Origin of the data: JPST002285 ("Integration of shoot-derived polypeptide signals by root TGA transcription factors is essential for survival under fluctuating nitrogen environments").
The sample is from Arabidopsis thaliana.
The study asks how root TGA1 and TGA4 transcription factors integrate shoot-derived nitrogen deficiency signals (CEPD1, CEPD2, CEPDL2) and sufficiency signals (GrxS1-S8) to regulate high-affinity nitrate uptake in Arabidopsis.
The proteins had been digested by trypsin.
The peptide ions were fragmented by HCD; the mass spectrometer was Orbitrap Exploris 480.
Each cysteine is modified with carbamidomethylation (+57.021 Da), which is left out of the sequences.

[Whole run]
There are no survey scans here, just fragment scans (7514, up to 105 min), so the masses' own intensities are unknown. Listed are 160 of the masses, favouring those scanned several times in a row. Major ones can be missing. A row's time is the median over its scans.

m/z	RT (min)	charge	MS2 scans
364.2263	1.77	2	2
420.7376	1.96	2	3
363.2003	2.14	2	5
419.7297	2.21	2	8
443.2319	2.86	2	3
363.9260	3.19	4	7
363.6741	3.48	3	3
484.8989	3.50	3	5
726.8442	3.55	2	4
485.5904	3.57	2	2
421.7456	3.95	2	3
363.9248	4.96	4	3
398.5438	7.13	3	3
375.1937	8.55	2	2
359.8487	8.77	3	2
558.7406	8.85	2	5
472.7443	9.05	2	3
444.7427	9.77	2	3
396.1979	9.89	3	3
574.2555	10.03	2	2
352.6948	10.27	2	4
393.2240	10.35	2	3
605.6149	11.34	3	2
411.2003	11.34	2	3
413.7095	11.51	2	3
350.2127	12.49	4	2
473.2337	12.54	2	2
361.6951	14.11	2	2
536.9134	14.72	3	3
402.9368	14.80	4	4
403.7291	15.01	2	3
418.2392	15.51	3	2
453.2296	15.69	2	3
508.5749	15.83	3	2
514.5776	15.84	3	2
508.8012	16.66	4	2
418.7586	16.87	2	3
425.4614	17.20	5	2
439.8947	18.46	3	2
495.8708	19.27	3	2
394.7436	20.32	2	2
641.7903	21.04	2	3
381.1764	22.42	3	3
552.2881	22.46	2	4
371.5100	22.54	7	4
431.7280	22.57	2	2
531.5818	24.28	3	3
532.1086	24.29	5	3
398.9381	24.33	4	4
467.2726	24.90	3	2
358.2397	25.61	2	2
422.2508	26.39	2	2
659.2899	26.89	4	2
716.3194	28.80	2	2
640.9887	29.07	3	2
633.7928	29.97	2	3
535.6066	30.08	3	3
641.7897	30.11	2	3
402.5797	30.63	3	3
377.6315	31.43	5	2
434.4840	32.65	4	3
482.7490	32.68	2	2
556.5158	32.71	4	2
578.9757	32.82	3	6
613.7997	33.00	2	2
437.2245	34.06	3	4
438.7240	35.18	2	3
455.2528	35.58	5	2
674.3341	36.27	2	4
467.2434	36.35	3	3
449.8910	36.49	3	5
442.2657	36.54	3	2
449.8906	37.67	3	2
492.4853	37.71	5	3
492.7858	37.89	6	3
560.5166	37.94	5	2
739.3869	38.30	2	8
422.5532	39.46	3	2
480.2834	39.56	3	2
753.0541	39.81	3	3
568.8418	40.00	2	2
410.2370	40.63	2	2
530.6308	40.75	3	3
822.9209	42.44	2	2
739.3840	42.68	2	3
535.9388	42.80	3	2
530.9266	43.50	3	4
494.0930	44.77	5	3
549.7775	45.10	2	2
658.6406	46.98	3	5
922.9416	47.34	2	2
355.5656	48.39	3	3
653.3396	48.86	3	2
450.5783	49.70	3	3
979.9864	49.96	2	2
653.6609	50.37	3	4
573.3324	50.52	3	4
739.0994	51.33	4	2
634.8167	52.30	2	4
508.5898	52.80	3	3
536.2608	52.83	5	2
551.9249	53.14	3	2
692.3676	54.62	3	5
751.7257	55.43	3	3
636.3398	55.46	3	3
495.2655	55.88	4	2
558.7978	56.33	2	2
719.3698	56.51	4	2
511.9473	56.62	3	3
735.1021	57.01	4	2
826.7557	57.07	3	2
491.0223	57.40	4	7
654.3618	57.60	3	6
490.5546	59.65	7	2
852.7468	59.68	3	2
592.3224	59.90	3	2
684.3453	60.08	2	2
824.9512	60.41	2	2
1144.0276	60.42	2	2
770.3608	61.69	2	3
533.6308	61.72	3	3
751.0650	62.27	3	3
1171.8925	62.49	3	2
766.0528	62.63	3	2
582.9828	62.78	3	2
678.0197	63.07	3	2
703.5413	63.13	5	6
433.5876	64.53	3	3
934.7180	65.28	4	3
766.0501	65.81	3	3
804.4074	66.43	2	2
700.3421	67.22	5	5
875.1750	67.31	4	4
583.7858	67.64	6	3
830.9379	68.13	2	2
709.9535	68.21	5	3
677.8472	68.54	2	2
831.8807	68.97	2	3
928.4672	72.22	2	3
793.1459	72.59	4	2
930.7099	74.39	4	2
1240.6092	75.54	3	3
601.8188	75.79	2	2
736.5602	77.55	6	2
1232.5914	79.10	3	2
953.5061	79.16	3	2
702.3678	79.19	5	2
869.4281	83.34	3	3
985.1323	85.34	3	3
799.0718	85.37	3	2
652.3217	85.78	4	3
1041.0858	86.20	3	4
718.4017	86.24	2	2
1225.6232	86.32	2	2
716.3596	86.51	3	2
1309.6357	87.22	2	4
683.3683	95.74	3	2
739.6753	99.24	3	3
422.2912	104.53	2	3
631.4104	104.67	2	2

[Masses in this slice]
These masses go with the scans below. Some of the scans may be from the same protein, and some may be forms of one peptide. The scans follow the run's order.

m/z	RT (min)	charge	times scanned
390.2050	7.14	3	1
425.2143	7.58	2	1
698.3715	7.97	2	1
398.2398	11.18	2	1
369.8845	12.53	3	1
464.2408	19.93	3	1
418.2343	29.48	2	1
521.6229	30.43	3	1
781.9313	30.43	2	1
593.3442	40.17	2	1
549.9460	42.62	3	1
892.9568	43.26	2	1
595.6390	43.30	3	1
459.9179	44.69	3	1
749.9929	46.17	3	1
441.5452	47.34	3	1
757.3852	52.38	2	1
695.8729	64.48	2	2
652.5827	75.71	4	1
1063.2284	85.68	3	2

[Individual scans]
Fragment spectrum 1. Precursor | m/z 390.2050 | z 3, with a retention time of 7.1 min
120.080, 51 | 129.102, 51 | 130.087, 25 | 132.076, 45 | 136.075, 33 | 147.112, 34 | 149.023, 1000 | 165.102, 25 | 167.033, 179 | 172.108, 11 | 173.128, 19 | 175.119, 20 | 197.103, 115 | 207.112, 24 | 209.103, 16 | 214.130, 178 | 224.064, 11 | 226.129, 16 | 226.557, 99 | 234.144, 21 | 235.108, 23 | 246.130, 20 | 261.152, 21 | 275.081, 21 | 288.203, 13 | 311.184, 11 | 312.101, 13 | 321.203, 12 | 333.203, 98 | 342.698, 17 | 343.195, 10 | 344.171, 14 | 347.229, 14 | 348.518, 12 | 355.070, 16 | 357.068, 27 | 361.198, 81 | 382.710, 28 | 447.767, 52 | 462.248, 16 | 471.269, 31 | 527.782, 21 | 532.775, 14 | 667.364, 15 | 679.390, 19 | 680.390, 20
Identified fragments: 175.119 y(1) +R; 471.269 y(4) +PAQ; 342.698 y(6)^2+ +GR; 261.152 y(7)^3+ +P; 447.767 y(8)^2+ +L; 527.782 y(9)^2+ +C; 275.081 b(2) +NC; 667.364 y(6)-NH3; 382.710 y(7)-NH3^2+
Peptide matches: {"NCLPGRPAQR": 0.90}
From: Leucine-rich repeat extensin-like protein 4 (LRX4, Q9LHF1) (or a close relative)

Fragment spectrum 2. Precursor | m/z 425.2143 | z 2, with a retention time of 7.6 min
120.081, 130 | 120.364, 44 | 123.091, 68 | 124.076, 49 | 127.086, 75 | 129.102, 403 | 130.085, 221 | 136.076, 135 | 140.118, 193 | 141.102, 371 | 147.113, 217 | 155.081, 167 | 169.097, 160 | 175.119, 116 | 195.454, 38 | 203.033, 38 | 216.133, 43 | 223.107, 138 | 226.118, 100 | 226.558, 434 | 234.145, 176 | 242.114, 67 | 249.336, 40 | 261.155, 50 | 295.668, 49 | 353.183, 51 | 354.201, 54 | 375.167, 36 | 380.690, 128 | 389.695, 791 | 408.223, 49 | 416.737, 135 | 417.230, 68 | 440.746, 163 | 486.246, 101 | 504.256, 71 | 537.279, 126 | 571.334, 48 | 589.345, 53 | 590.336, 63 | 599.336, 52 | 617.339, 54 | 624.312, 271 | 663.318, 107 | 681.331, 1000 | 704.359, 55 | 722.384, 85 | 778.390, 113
Identified fragments: 175.119 y(1) +R; 537.279 y(4) +FTN; 624.312 y(5) +S; 681.331 y(6) +G; 778.390 y(7) +P; 389.695 y(7)^2+; 169.097 b(2) +AP; 226.118 b(3) +G; 663.318 y(6)-H2O; 380.690 y(7)-H2O^2+; 141.102 a(2); 127.086 int PG-CO; 155.081 int PG; 242.114 int PGS; 120.081 immonium F
Peptide matches: {"APGSFTNR": 0.99}
From: Small ribosomal subunit protein eS1y (RPS3AB, Q42262)

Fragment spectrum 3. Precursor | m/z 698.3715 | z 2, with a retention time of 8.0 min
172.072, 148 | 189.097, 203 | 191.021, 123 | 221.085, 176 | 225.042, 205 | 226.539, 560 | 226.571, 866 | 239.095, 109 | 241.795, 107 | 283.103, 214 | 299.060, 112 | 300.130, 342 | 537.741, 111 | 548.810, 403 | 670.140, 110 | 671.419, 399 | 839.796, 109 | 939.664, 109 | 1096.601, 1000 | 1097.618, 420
Identified fragments: 671.419 y(6); 1096.601 y(10); 548.810 y(10)^2+; 172.072 b(2) +NG; 300.130 b(3) +Q; 283.103 b(3)-NH3
Peptide matches: {"NGQPEQAPLRGTK": 0.90}
From: PYK10-binding protein 1 (PBP1, O04314)

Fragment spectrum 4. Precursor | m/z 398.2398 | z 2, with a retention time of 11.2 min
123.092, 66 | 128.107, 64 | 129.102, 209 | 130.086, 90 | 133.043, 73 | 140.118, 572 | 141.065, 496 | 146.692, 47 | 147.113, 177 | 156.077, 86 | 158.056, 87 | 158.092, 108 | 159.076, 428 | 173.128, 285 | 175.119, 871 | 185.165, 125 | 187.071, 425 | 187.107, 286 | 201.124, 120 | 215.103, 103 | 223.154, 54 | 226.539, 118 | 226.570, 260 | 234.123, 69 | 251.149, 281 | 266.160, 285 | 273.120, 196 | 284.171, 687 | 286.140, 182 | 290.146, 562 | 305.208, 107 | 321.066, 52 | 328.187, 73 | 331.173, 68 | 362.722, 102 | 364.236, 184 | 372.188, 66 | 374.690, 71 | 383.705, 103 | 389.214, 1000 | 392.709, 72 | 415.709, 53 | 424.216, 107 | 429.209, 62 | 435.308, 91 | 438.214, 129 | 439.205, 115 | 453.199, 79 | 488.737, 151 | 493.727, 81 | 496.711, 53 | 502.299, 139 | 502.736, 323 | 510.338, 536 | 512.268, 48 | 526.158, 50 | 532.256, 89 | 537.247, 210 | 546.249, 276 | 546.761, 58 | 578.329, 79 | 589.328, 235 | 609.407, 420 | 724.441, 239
Identified fragments: 147.113 y(1) +K; 284.171 y(2) +H; 510.338 y(4) +LL; 609.407 y(5) +V; 305.208 y(5)^2+; 724.441 y(6) +D; 362.722 y(6)^2+; 187.071 b(2) +AD; 286.140 b(3) +V; 129.102 y(1)-H2O; 130.086 y(1)-NH3; 266.160 y(2)-H2O; 159.076 a(2); 328.187 int DVL; 364.236 int LLH
Peptide matches: {"ADVLLHK": 0.95}
From: PYK10-binding protein 1 (PBP1, O04314)

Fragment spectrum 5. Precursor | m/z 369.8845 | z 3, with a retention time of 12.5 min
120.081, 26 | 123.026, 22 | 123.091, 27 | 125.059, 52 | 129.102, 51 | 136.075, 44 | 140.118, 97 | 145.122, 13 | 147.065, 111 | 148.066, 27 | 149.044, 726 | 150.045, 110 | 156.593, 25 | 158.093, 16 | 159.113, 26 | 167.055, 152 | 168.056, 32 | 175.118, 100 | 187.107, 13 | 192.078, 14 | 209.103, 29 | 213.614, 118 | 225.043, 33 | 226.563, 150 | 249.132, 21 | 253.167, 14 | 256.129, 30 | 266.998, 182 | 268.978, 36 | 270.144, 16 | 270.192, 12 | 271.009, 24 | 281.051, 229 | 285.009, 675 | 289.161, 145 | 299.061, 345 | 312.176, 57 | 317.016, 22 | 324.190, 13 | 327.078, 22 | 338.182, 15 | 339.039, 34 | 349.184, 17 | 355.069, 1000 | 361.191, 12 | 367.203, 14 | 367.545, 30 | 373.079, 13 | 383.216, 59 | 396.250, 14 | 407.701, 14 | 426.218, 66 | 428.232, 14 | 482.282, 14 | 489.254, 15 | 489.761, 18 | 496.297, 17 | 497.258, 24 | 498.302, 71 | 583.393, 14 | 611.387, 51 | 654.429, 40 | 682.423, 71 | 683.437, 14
Identified fragments: 175.118 y(1) +R; 289.161 y(3) +GG; 426.218 y(4) +H; 213.614 y(4)^2+; 497.258 y(5) +A; 249.132 y(5)^2+; 270.192 b(2) +LR; 498.302 b(4) +VE; 611.387 b(5) +L; 682.423 b(6) +A; 158.093 y(1)-NH3; 361.191 y(7)-H2O^2+; 253.167 b(2)-NH3; 583.393 a(5); 654.429 a(6)
Peptide matches: {"LRVELAHGGR": 0.90}
From: Serine/arginine-rich splicing factor SR34A (SR34A, A2RVS6) (or a close relative)

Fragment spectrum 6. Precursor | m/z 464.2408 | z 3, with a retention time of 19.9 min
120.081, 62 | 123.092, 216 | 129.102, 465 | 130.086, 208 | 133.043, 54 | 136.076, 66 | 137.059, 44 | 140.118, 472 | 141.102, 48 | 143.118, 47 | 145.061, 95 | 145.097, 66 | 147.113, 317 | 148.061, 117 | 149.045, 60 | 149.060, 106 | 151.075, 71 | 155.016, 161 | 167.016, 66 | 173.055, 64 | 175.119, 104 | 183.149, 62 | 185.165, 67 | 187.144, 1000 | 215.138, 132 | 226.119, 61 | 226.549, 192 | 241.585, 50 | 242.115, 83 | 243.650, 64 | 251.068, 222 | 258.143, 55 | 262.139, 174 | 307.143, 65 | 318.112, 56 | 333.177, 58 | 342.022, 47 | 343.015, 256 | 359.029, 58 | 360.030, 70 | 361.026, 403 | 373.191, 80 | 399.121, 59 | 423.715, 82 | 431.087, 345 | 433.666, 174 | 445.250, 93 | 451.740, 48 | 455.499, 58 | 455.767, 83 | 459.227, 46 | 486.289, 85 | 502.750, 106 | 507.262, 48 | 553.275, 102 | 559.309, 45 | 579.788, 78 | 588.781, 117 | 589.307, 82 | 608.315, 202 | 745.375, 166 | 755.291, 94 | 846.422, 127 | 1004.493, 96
Identified fragments: 175.119 y(1) +R; 445.250 y(4) +NGV; 608.315 y(5) +Y; 745.375 y(6) +H; 373.191 y(6)^2+; 846.422 y(7) +T; 423.715 y(7)^2+; 1004.493 y(9) +SA; 502.750 y(9)^2+; 553.275 y(10)^2+ +T; 215.138 b(2) +TI; 579.788 y(11)-H2O^2+; 187.144 a(2); 136.076 immonium Y
Peptide matches: {"TIATSATHYNGVR": 0.99}
From: Alpha-xylosidase 1 (XYL1, Q9S7Y7)

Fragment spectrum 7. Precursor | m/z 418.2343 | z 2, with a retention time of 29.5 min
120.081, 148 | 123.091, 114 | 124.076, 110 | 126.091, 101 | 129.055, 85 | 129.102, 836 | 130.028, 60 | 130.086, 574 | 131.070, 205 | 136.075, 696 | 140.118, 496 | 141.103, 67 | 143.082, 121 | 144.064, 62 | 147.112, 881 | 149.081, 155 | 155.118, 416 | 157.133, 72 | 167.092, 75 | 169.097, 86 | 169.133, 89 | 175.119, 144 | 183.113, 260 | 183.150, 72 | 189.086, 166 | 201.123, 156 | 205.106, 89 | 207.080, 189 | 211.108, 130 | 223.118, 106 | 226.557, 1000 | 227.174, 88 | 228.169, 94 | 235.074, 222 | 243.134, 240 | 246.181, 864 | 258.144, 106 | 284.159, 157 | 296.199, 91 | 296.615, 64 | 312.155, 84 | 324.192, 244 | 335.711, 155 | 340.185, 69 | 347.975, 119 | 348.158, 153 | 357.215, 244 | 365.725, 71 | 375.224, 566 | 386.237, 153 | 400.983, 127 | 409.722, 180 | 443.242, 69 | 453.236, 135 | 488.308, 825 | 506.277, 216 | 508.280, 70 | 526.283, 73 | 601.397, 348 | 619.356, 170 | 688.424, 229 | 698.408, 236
Identified fragments: 147.112 y(1) +K; 246.181 y(2) +V; 375.224 y(3) +E; 488.308 y(4) +I; 601.397 y(5) +L; 688.424 y(6) +S; 235.074 b(2) +M[Oxidation]S; 348.158 b(3) +L; 129.102 y(1)-H2O; 130.086 y(1)-NH3; 228.169 y(2)-H2O; 357.215 y(3)-H2O; 335.711 y(6)-H2O^2+; 284.159 b(3)-CH4SO; 526.283 b(5)-CH4SO; 207.080 a(2); 386.237 precursor-CH4SO^2+; 409.722 precursor-NH3^2+
Peptide matches: {"M[Oxidation]SLIEVK": 0.99}
From: Peroxidase 69 (PER69, Q96511) (or a close relative)

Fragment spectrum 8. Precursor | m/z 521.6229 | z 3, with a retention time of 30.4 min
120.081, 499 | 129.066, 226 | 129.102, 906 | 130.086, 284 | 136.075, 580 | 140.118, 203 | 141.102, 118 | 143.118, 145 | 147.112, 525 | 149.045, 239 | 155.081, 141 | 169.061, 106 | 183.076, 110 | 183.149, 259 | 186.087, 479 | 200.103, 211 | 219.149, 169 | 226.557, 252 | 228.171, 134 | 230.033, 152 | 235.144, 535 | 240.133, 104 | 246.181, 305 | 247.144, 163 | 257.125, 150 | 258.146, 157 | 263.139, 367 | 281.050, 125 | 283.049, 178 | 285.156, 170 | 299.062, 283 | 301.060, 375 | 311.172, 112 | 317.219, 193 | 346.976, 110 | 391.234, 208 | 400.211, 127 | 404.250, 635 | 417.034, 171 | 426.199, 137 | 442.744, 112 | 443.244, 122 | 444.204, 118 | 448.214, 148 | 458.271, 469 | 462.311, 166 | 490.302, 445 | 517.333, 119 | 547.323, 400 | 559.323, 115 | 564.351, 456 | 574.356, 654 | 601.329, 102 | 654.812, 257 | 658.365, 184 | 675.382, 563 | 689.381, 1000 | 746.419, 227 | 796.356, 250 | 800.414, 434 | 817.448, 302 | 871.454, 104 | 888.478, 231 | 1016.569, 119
Identified fragments: 147.112 y(1) +K; 246.181 y(2) +V; 317.219 y(3) +A; 404.250 y(4) +S; 517.333 y(5) +I; 574.356 y(6) +G; 689.381 y(7) +D; 817.448 y(8) +Q; 888.478 y(9) +A; 228.171 b(2) +KV; 391.234 b(3) +Y; 490.302 b(4) +V; 547.323 b(5) +G; 675.382 b(6) +Q; 746.419 b(7) +A; 129.102 y(1)-H2O; 130.086 y(1)-NH3; 800.414 y(8)-NH3; 871.454 y(9)-NH3; 186.087 int GQ; 200.103 int QA; 235.144 int VY-CO; 240.133 int GIS-H2O; 257.125 int GQA; 258.146 int GIS; 263.139 int VY; 285.156 int VGQ; 136.075 immonium Y
Peptide matches: {"KVYVGQAQDGISAVK": 0.99}
From: PYK10-binding protein 1 (PBP1, O04314) (or a close relative)

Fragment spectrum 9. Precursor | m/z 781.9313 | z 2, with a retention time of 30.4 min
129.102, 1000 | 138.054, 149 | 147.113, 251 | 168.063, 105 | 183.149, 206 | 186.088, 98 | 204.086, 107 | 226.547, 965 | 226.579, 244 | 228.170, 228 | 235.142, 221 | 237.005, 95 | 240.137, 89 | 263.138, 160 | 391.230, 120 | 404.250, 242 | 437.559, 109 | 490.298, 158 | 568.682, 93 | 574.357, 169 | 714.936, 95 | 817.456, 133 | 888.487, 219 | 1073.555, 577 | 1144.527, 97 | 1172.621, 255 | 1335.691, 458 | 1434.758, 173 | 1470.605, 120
Same neutral mass as scan 8, at another charge and at about the same time. The peaks in common include scan 8's b(2), b(3), b(4), y(1), y(4), y(6) and y(9).
Identified fragments: 147.113 y(1) +K; 404.250 y(4) +SAV; 574.357 y(6) +GI; 888.487 y(9) +AQD; 1073.555 y(11) +GQ; 1172.621 y(12) +V; 1335.691 y(13) +Y; 1434.758 y(14) +V; 228.170 b(2) +KV; 391.230 b(3) +Y; 490.298 b(4) +V; 129.102 y(1)-H2O; 186.088 int GQ; 235.142 int VY-CO; 263.138 int VY
Peptide matches: {"KVYVGQAQDGISAVK": 0.99}
From: PYK10-binding protein 1 (PBP1, O04314) (or a close relative)

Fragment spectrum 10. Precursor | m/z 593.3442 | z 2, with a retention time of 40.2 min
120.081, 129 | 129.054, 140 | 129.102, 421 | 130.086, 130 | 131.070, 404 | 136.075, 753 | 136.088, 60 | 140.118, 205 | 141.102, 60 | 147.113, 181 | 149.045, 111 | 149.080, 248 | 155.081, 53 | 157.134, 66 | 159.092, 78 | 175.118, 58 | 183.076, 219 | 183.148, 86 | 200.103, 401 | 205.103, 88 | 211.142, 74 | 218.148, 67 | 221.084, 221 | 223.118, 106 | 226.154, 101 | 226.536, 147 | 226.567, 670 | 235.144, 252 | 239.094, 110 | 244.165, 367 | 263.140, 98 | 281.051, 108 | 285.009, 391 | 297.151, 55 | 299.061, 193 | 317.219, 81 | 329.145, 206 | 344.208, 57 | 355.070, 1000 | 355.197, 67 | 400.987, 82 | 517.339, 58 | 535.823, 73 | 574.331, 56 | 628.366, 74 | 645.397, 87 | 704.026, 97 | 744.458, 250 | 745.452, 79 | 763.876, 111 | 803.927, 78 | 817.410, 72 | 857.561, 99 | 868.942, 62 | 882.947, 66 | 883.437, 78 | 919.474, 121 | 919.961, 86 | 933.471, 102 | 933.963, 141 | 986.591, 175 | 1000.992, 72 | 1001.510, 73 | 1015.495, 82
Identified fragments: 147.113 y(1) +K; 218.148 y(2) +A; 317.219 y(3) +V; 517.339 y(5) +SI; 645.397 y(6) +Q; 744.458 y(7) +V; 857.561 y(8) +I; 986.591 y(9) +E; 200.103 b(2) +AQ; 329.145 b(3) +E; 129.102 y(1)-H2O; 130.086 y(1)-NH3; 628.366 y(6)-NH3; 183.076 b(2)-NH3
Peptide matches: {"AQEIVQSIVAK": 0.99}
From: Peroxidase 72 (PER72, Q9FJZ9)

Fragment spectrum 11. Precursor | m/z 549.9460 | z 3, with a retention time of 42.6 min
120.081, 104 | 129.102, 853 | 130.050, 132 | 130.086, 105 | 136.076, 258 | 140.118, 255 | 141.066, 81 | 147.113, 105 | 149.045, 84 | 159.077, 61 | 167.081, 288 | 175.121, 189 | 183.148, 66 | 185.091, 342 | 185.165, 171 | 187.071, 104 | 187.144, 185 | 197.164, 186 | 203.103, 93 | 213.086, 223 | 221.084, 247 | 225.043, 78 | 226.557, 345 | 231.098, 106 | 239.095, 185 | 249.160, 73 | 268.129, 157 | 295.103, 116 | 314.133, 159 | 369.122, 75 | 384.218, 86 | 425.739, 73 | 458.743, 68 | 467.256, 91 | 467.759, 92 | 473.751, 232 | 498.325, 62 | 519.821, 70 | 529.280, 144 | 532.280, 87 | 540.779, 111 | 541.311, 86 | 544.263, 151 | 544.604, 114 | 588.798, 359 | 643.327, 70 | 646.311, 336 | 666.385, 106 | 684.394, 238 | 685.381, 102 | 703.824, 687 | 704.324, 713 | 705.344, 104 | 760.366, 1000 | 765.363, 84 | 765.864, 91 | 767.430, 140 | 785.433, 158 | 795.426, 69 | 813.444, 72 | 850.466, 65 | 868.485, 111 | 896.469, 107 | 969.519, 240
Identified fragments: 175.121 y(1) +R; 529.280 y(4) +PWA; 643.327 y(5) +N; 473.751 y(7)^2+ +FR; 588.798 y(9)^2+ +TE; 646.311 y(10)^2+ +D; 703.824 y(11)^2+ +D; 760.366 y(12)^2+ +L; 544.263 precursor-NH3^3+; 120.081 immonium F; 704.324 y(11)^2+ iso1
Peptide matches: {"KLDDTEFRNPWAR": 0.99}
From: Serine/arginine-rich splicing factor SR34A (SR34A, A2RVS6)

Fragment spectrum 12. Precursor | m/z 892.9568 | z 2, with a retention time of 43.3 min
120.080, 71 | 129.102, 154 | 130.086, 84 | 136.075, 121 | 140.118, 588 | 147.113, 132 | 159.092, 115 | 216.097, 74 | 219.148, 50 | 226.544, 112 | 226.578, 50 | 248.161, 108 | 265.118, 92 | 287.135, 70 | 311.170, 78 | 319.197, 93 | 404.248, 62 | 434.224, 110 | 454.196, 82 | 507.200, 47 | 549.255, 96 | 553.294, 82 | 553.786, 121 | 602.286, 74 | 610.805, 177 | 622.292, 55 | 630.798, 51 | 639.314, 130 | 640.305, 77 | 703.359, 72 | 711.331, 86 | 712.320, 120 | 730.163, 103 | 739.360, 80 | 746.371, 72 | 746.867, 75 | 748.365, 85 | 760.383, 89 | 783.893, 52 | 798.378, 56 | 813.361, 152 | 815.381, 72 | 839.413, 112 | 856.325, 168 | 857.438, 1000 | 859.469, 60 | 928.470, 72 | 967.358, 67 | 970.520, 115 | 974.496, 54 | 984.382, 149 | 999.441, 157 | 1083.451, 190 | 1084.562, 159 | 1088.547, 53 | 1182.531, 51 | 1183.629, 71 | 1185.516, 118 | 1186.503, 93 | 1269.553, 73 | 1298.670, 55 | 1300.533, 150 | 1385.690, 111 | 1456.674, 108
Identified fragments: 147.113 y(1) +K; 404.248 y(4) +SVA; 703.359 y(7) +PSD; 760.383 y(8) +G; 857.438 y(9) +P; 970.520 y(10) +L; 1084.562 y(11) +N; 1183.629 y(12) +V; 1298.670 y(13) +D; 1385.690 y(14) +S; 602.286 b(6); 815.381 b(8) +VN; 928.470 b(9) +L; 129.102 y(1)-H2O; 130.086 y(1)-NH3; 839.413 y(9)-H2O; 783.893 y(16)-H2O^2+; 311.170 b(3)-H2O; 287.135 int SQA; 454.196 int PGPSD
Peptide matches: {"ISQASDVNLPGPSDSVAK": 0.99}
From: Peroxidase 69 (PER69, Q96511)

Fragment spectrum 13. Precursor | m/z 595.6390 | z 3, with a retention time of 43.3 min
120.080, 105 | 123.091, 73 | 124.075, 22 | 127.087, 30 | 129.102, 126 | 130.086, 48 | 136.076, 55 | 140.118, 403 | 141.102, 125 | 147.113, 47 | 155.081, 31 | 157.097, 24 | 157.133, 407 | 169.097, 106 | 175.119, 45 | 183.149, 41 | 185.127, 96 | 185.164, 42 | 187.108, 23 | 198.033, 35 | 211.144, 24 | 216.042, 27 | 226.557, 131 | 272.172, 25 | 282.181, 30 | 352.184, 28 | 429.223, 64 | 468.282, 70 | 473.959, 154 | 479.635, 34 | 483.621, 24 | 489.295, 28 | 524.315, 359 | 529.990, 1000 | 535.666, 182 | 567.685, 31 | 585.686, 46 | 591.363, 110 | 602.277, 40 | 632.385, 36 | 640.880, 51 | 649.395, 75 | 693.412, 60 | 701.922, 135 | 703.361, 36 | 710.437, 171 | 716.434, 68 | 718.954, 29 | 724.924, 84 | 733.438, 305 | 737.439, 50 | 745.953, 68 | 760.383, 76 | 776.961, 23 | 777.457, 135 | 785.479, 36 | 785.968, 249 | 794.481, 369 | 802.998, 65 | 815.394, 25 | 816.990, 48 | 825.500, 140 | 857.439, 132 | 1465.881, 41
Same neutral mass as scan 12, in a different charge state and at about the same time. Recurring here: that scan's b(6), b(8), y(1), y(7), y(8) and y(9).
Identified fragments: 147.113 y(1) +K; 703.361 y(7); 352.184 y(7)^2+; 760.383 y(8) +G; 857.439 y(9) +P; 429.223 y(9)^2+; 602.277 b(6); 815.394 b(8) +VN; 129.102 y(1)-H2O; 130.086 y(1)-NH3
Peptide matches: {"ISQASDVNLPGPSDSVAK": 0.90}
From: Peroxidase 69 (PER69, Q96511)

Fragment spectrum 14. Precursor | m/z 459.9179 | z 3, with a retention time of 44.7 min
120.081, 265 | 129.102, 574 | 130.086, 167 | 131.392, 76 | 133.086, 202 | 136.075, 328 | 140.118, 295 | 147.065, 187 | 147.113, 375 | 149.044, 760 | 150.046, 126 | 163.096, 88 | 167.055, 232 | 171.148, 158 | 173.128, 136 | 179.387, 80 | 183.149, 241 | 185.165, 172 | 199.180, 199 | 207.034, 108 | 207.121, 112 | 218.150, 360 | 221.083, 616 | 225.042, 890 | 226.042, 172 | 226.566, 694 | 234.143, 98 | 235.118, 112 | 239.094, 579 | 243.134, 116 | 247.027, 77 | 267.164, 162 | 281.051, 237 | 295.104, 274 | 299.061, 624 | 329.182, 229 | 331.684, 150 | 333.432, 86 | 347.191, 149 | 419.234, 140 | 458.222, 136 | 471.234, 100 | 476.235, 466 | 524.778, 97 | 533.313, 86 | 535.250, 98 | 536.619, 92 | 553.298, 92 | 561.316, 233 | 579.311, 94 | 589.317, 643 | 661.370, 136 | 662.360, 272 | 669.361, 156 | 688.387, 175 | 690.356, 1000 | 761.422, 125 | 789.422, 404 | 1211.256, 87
Identified fragments: 147.113 y(1) +K; 218.150 y(2) +A; 347.191 y(3) +E; 476.235 y(4) +E; 589.317 y(5) +I; 688.387 y(6) +V; 561.316 b(5); 690.356 b(6) +E; 789.422 b(7) +V; 129.102 y(1)-H2O; 130.086 y(1)-NH3; 329.182 y(3)-H2O; 458.222 y(4)-H2O; 173.128 a(2); 662.360 a(6); 120.081 immonium F
Peptide matches: {"SLRGFEVIEEAK": 0.99}
From: Peroxidase 69 (PER69, Q96511)

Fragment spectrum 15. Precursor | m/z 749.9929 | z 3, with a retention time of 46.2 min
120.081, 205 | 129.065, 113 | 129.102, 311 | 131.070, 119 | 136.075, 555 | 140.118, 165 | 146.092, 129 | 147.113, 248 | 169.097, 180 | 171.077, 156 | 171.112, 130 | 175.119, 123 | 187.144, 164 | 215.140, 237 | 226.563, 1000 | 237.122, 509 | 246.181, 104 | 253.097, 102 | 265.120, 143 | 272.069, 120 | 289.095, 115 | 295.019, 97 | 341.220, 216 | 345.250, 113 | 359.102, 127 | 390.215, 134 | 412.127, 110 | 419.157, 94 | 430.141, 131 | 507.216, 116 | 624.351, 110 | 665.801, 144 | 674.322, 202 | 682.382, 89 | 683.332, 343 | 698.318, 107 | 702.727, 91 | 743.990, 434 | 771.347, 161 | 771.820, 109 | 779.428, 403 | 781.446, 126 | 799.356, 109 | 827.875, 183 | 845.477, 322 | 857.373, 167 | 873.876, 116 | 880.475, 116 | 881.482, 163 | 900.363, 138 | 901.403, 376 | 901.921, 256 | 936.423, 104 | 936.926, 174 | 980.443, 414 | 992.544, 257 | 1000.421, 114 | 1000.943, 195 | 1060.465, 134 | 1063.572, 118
Identified fragments: 175.119 y(1) +R; 900.363 y(8); 771.347 y(14)^2+; 827.875 y(15)^2+ +L; 901.403 y(16)^2+ +F; 936.926 y(17)^2+ +A; 980.443 y(18)^2+ +S; 1060.465 y(19)^2+ +C; 289.095 b(2) +QC; 272.069 b(2)-NH3; 359.102 b(3)-NH3; 430.141 b(4)-NH3; 665.801 b(12)-H2O^2+; 1000.421 b(18)-NH3^2+; 743.990 precursor-H2O^3+; 120.081 immonium F
Peptide matches: {"QCSAFLSRPSVDCGSFGCGR": 0.90}
From: Leucine-rich repeat extensin-like protein 4 (LRX4, Q9LHF1)

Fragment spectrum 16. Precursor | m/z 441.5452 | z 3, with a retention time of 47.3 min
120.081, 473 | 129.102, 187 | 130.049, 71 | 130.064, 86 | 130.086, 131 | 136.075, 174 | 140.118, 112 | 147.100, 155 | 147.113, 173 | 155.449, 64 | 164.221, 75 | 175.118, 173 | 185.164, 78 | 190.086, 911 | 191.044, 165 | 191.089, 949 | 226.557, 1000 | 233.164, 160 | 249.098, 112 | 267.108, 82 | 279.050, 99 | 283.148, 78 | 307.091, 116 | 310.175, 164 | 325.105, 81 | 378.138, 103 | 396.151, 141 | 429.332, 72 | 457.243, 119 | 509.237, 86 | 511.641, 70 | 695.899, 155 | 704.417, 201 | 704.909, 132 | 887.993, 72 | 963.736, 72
Identified fragments: 147.113 y(1) +K; 310.175 y(2) +Y; 457.243 y(3) +F; 267.108 b(2) +EH; 396.151 b(3) +E; 509.237 b(4) +I; 129.102 y(1)-H2O; 130.086 y(1)-NH3; 249.098 b(2)-H2O; 378.138 b(3)-H2O; 120.081 immonium F; 136.075 immonium Y
Peptide matches: {"EHEIEDIFYK": 0.99}
From: Serine/arginine-rich splicing factor SR34A (SR34A, A2RVS6)

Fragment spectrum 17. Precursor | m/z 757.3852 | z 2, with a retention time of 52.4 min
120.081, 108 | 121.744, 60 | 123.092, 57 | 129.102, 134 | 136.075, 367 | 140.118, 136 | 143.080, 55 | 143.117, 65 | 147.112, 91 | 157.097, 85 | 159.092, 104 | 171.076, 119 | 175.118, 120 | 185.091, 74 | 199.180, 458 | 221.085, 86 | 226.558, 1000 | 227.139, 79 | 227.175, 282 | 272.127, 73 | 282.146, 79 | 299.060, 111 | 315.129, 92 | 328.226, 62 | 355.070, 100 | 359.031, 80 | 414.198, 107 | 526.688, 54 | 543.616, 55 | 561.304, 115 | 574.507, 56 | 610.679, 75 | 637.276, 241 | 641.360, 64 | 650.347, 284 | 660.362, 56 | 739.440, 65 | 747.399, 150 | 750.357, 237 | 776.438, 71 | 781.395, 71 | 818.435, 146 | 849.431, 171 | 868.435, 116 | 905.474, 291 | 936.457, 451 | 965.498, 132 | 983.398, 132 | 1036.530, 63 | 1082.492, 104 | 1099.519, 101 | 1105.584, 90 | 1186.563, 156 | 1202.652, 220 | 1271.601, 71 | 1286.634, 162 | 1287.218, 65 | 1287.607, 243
Identified fragments: 175.118 y(1) +R; 637.276 y(5); 750.357 y(6) +L; 849.431 y(7) +V; 936.457 y(8) +S; 1099.519 y(9) +Y; 1186.563 y(10) +S; 1287.607 y(11) +T; 227.175 b(2) +LL; 328.226 b(3) +T; 1082.492 y(9)-NH3; 199.180 a(2); 136.075 immonium Y
Peptide matches: {"LLTSYSVLTCSNR": 0.99}
From: Flavone 3'-O-methyltransferase 1 (OMT1, Q9FK25)

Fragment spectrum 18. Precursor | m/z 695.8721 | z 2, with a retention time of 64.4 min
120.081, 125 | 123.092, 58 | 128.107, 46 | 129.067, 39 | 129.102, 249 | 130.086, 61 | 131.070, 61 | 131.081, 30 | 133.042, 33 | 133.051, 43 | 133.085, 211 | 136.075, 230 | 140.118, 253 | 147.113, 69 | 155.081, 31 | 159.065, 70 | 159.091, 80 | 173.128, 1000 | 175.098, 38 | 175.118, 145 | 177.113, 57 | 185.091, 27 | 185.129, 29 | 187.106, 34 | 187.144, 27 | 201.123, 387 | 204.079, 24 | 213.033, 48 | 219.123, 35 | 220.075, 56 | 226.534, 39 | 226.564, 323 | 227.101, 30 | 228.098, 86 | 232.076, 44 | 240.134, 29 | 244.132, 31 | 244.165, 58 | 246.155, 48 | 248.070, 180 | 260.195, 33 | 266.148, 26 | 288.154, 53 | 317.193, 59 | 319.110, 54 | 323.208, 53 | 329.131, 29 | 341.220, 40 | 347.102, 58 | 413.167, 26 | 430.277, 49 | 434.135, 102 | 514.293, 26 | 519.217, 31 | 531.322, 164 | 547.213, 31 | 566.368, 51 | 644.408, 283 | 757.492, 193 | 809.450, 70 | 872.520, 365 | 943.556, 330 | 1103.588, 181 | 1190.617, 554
Identified fragments: 175.118 y(1) +R; 246.155 y(2) +A; 317.193 y(3) +A; 430.277 y(4) +L; 531.322 y(5) +T; 644.408 y(6) +L; 757.492 y(7) +I; 872.520 y(8) +D; 943.556 y(9) +A; 1103.588 y(10) +C; 1190.617 y(11) +S; 201.123 b(2) +TV; 288.154 b(3) +S; 514.293 y(5)-NH3; 173.128 a(2); 185.129 int LA; 187.106 int VS; 204.079 int CA-CO; 220.075 int SC-CO; 232.076 int CA; 248.070 int SC; 347.102 int CAD; 434.135 int SCAD; 133.042 immonium C(cam)
Peptide matches: {"TVSCADILTLAAR": 0.99}
From: Peroxidase 69 (PER69, Q96511) (or a close relative)

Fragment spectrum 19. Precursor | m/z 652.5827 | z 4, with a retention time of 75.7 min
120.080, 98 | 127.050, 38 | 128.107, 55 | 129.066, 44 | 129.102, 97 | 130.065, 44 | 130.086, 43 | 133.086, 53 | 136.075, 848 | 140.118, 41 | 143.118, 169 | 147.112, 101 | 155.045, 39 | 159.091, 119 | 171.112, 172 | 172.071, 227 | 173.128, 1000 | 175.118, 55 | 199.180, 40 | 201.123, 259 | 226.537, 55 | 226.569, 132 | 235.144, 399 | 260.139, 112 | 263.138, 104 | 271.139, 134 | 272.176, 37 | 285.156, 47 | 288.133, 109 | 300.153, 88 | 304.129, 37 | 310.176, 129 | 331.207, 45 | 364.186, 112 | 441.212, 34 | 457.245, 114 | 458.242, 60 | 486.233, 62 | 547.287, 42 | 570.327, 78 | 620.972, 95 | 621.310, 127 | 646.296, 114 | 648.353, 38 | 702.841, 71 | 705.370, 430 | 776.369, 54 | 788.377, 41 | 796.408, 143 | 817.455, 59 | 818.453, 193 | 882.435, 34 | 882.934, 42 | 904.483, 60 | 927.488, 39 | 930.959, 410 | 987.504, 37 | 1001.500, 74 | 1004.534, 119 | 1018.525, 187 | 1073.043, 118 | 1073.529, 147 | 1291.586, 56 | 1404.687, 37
Against scan 16, this peptide measures about 1284.69 Da heavier. Recurring here: that scan's y(1), y(2) and y(3).
Identified fragments: 147.112 y(1) +K; 310.176 y(2) +Y; 457.245 y(3) +F; 570.327 y(4) +I; 927.488 y(7) +IED; 796.408 y(12)^2+; 882.435 y(14)^2+ +GD; 930.959 y(15)^2+ +P; 620.972 y(15)^3+; 987.504 y(16)^2+ +L; 1073.043 y(18)^2+ +GN; 201.123 b(2) +SI; 364.186 b(3) +Y; 129.102 y(1)-H2O; 130.086 y(1)-NH3; 173.128 a(2); 172.071 int GN; 235.144 int YV-CO; 263.138 int YV; 271.139 int VGN; 285.156 int GNL; 120.080 immonium F; 136.075 immonium Y; 621.310 y(15)^3+ iso1; 882.934 y(14)^2+ iso1
Peptide matches: {"SIYVGNLPGDIREHEIEDIFYK": 0.99}
From: Serine/arginine-rich splicing factor SR34A (SR34A, A2RVS6)

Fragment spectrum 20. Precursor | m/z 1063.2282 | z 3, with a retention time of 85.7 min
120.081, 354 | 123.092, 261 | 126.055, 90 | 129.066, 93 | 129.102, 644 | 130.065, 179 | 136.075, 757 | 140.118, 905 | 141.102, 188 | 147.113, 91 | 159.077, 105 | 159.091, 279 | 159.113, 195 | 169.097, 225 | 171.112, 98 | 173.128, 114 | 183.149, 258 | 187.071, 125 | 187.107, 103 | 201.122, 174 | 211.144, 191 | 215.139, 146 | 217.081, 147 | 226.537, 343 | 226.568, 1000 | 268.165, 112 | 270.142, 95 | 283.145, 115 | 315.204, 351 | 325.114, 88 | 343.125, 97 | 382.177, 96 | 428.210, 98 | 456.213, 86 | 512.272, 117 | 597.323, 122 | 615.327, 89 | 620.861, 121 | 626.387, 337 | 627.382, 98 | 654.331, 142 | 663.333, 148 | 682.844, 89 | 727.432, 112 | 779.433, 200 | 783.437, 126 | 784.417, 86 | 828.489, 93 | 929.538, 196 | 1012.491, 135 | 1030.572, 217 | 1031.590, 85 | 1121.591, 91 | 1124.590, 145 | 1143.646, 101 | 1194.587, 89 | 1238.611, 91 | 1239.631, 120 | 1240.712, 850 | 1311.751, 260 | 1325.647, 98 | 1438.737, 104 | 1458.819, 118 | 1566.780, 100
Identified fragments: 147.113 y(1) +K; 315.204 y(3) +PA; 626.387 y(6) +PLT; 727.432 y(7) +T; 828.489 y(8) +T; 929.538 y(9) +T; 1030.572 y(10) +T; 1143.646 y(11) +L; 1240.712 y(12) +P; 620.861 y(12)^2+; 1311.751 y(13) +A; 1458.819 y(14) +F; 1124.590 b(12); 1238.611 b(13) +N; 1325.647 b(14) +S; 663.333 b(14)^2+; 1438.737 b(15) +L; 1566.780 b(17) +GA; 129.102 y(1)-H2O; 201.122 y(2)-NH3; 654.331 b(14)-H2O^2+; 270.142 int TPA; 382.177 int AYF; 120.081 immonium F; 136.075 immonium Y
Peptide matches: {"IIGFHGSAGGNLNSLGAYFAPLTTTTPLTPAK": 0.99}
From: PYK10-binding protein 1 (PBP1, O04314)

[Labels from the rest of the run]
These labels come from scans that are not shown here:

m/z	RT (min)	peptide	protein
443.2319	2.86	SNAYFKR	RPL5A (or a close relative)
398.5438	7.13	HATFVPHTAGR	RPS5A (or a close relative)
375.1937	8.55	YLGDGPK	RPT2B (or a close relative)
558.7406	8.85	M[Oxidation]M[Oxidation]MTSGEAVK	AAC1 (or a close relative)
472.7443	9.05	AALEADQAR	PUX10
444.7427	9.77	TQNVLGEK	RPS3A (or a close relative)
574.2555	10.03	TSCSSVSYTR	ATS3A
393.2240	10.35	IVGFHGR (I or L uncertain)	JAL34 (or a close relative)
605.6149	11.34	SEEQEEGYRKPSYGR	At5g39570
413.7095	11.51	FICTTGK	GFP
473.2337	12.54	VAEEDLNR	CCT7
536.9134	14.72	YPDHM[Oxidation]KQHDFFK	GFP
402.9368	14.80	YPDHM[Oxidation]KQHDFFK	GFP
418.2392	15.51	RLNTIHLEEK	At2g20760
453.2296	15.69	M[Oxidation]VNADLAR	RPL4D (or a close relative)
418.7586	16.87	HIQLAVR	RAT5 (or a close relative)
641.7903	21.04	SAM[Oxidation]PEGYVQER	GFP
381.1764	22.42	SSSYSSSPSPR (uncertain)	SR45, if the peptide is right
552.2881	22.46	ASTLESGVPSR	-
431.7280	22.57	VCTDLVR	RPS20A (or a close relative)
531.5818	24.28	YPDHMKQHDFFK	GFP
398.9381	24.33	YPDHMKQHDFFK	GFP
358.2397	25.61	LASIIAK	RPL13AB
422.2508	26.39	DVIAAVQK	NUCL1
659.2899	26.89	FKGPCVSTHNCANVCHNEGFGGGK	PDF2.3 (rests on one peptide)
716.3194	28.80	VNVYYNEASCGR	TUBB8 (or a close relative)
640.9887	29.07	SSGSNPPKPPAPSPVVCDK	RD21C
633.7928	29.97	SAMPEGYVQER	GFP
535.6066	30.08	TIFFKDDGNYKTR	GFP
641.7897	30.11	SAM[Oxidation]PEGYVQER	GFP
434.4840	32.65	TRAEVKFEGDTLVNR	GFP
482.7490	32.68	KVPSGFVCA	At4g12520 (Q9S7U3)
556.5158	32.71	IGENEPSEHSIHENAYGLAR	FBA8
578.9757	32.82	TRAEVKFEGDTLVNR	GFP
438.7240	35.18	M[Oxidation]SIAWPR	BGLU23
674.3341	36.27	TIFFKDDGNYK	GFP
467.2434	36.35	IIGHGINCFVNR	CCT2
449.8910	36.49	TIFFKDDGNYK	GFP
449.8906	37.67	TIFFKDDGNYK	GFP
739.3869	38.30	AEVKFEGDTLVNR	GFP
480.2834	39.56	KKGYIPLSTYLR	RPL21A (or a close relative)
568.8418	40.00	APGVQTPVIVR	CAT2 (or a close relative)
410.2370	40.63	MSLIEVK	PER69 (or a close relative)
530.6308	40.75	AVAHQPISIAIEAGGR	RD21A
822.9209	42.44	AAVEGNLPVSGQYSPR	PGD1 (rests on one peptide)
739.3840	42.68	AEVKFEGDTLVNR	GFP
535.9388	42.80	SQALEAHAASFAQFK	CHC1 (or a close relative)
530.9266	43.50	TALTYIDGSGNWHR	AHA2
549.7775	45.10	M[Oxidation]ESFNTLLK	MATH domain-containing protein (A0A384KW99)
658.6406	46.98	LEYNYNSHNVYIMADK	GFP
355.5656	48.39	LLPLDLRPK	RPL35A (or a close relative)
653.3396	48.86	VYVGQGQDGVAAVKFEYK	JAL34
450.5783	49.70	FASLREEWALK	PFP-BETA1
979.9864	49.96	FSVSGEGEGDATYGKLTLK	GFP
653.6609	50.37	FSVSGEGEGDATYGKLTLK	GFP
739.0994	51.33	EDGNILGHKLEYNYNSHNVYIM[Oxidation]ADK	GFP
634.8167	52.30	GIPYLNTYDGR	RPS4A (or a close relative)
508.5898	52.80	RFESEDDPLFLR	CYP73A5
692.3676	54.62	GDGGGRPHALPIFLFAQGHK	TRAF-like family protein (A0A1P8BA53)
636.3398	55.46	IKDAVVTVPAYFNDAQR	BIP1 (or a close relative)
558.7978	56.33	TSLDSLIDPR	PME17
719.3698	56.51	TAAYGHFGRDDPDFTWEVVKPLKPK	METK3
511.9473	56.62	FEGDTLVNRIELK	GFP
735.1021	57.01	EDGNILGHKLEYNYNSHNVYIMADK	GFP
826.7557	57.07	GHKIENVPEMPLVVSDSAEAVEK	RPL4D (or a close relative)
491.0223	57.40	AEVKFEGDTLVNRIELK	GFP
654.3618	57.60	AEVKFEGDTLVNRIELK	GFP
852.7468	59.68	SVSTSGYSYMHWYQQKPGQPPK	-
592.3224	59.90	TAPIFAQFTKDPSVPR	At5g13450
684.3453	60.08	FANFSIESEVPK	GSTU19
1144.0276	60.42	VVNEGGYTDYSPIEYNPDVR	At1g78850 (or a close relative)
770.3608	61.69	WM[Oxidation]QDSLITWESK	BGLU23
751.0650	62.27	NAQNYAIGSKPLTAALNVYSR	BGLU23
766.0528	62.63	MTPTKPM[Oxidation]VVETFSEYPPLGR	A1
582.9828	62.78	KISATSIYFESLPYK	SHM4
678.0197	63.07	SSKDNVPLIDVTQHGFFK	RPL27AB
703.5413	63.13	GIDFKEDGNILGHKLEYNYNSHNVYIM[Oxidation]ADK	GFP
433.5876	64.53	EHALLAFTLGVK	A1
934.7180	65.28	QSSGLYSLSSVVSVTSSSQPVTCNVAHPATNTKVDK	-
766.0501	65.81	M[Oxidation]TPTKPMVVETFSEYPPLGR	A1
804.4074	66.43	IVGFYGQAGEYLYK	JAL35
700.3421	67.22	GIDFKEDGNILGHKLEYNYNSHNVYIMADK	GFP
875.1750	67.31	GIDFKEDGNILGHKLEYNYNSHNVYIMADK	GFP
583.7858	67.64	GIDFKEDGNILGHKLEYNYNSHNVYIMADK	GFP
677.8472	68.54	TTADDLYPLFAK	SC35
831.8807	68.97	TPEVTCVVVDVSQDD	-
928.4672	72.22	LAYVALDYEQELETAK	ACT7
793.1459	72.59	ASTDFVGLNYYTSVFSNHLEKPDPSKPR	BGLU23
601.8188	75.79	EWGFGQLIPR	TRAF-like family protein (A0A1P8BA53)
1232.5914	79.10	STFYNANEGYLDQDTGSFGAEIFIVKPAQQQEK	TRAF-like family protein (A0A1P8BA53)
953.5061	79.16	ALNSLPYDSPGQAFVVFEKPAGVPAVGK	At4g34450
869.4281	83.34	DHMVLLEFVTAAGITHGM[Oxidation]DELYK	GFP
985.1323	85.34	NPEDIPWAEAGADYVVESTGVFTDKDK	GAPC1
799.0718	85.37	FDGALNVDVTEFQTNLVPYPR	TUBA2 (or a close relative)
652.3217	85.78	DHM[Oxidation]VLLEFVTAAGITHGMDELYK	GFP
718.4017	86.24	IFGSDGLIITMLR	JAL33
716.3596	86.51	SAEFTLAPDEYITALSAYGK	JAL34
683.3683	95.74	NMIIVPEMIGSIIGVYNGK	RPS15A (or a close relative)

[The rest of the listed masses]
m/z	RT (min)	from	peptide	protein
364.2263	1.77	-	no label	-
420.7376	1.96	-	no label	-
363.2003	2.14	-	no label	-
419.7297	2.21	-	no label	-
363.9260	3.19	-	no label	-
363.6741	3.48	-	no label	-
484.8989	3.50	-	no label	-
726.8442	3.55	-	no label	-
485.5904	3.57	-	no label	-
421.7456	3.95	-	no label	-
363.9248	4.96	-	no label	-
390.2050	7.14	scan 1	NCLPGRPAQR	LRX4 (or a close relative)
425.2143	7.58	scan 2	APGSFTNR	RPS3AB
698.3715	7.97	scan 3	NGQPEQAPLRGTK	PBP1
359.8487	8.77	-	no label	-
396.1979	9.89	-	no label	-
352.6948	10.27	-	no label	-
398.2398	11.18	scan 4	ADVLLHK	PBP1
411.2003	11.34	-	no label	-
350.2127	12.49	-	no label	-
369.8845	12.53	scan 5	LRVELAHGGR	SR34A (or a close relative)
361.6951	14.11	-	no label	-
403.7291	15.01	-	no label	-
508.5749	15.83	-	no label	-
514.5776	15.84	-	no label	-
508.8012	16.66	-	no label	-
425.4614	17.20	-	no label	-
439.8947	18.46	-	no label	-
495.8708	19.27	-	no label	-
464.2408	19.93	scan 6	TIATSATHYNGVR	XYL1
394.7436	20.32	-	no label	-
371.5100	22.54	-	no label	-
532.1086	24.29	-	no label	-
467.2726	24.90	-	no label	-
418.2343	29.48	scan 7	M[Oxidation]SLIEVK	PER69 (or a close relative)
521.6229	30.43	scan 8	KVYVGQAQDGISAVK	PBP1 (or a close relative)
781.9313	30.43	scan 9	KVYVGQAQDGISAVK	PBP1 (or a close relative)
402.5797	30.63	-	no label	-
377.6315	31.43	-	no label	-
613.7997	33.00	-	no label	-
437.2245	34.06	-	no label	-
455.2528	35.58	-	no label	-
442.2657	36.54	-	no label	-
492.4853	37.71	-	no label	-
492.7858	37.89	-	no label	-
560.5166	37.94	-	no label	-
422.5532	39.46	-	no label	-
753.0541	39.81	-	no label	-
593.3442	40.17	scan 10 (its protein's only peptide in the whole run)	AQEIVQSIVAK	PER72 (rests on one peptide)
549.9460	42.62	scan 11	KLDDTEFRNPWAR	SR34A
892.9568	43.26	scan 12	ISQASDVNLPGPSDSVAK	PER69
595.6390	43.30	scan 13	ISQASDVNLPGPSDSVAK	PER69
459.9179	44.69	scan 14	SLRGFEVIEEAK	PER69
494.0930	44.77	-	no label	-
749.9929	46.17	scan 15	QCSAFLSRPSVDCGSFGCGR	LRX4
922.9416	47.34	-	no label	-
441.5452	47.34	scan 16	EHEIEDIFYK	SR34A
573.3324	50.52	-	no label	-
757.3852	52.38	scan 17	LLTSYSVLTCSNR	OMT1
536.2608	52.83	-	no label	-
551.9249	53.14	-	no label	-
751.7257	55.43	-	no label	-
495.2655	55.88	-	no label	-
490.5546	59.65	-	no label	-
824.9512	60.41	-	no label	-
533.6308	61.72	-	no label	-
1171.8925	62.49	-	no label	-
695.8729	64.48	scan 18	TVSCADILTLAAR	PER69 (or a close relative)
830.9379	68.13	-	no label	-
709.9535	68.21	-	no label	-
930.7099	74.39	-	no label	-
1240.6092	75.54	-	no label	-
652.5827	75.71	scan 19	SIYVGNLPGDIREHEIEDIFYK	SR34A
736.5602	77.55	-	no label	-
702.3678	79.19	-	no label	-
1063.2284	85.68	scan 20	IIGFHGSAGGNLNSLGAYFAPLTTTTPLTPAK	PBP1
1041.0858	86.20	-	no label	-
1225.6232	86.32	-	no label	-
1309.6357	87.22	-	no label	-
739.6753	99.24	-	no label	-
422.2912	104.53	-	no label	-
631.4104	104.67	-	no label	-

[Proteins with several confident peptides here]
- Scans 1 and 15: 2 peptides of Leucine-rich repeat extensin-like protein 4 (LRX4, Q9LHF1). These scans cover residues 366-375 and 379-398 of its 494 residues. 1 of the peptides could also come from a close relative.
- Scans 3, 4, 8, 9 and 20: 4 peptides of PYK10-binding protein 1 (PBP1, O04314). These scans cover residues 47-59, 122-153, 176-190 and 282-288 of its 298 residues. 1 of the peptides could also come from a close relative.
- Scans 5, 11, 16 and 19: 4 peptides of Serine/arginine-rich splicing factor SR34A (SR34A, A2RVS6). These scans cover residues 8-29, 75-84 and 178-190 of its 300 residues. 1 of the peptides could also come from a close relative.
- Scans 7, 12, 13, 14 and 18: 4 peptides of Peroxidase 69 (PER69, Q96511). These scans cover residues 104-115, 125-137, 159-176 and 310-316 of its 331 residues. 2 of the peptides could also come from a close relative.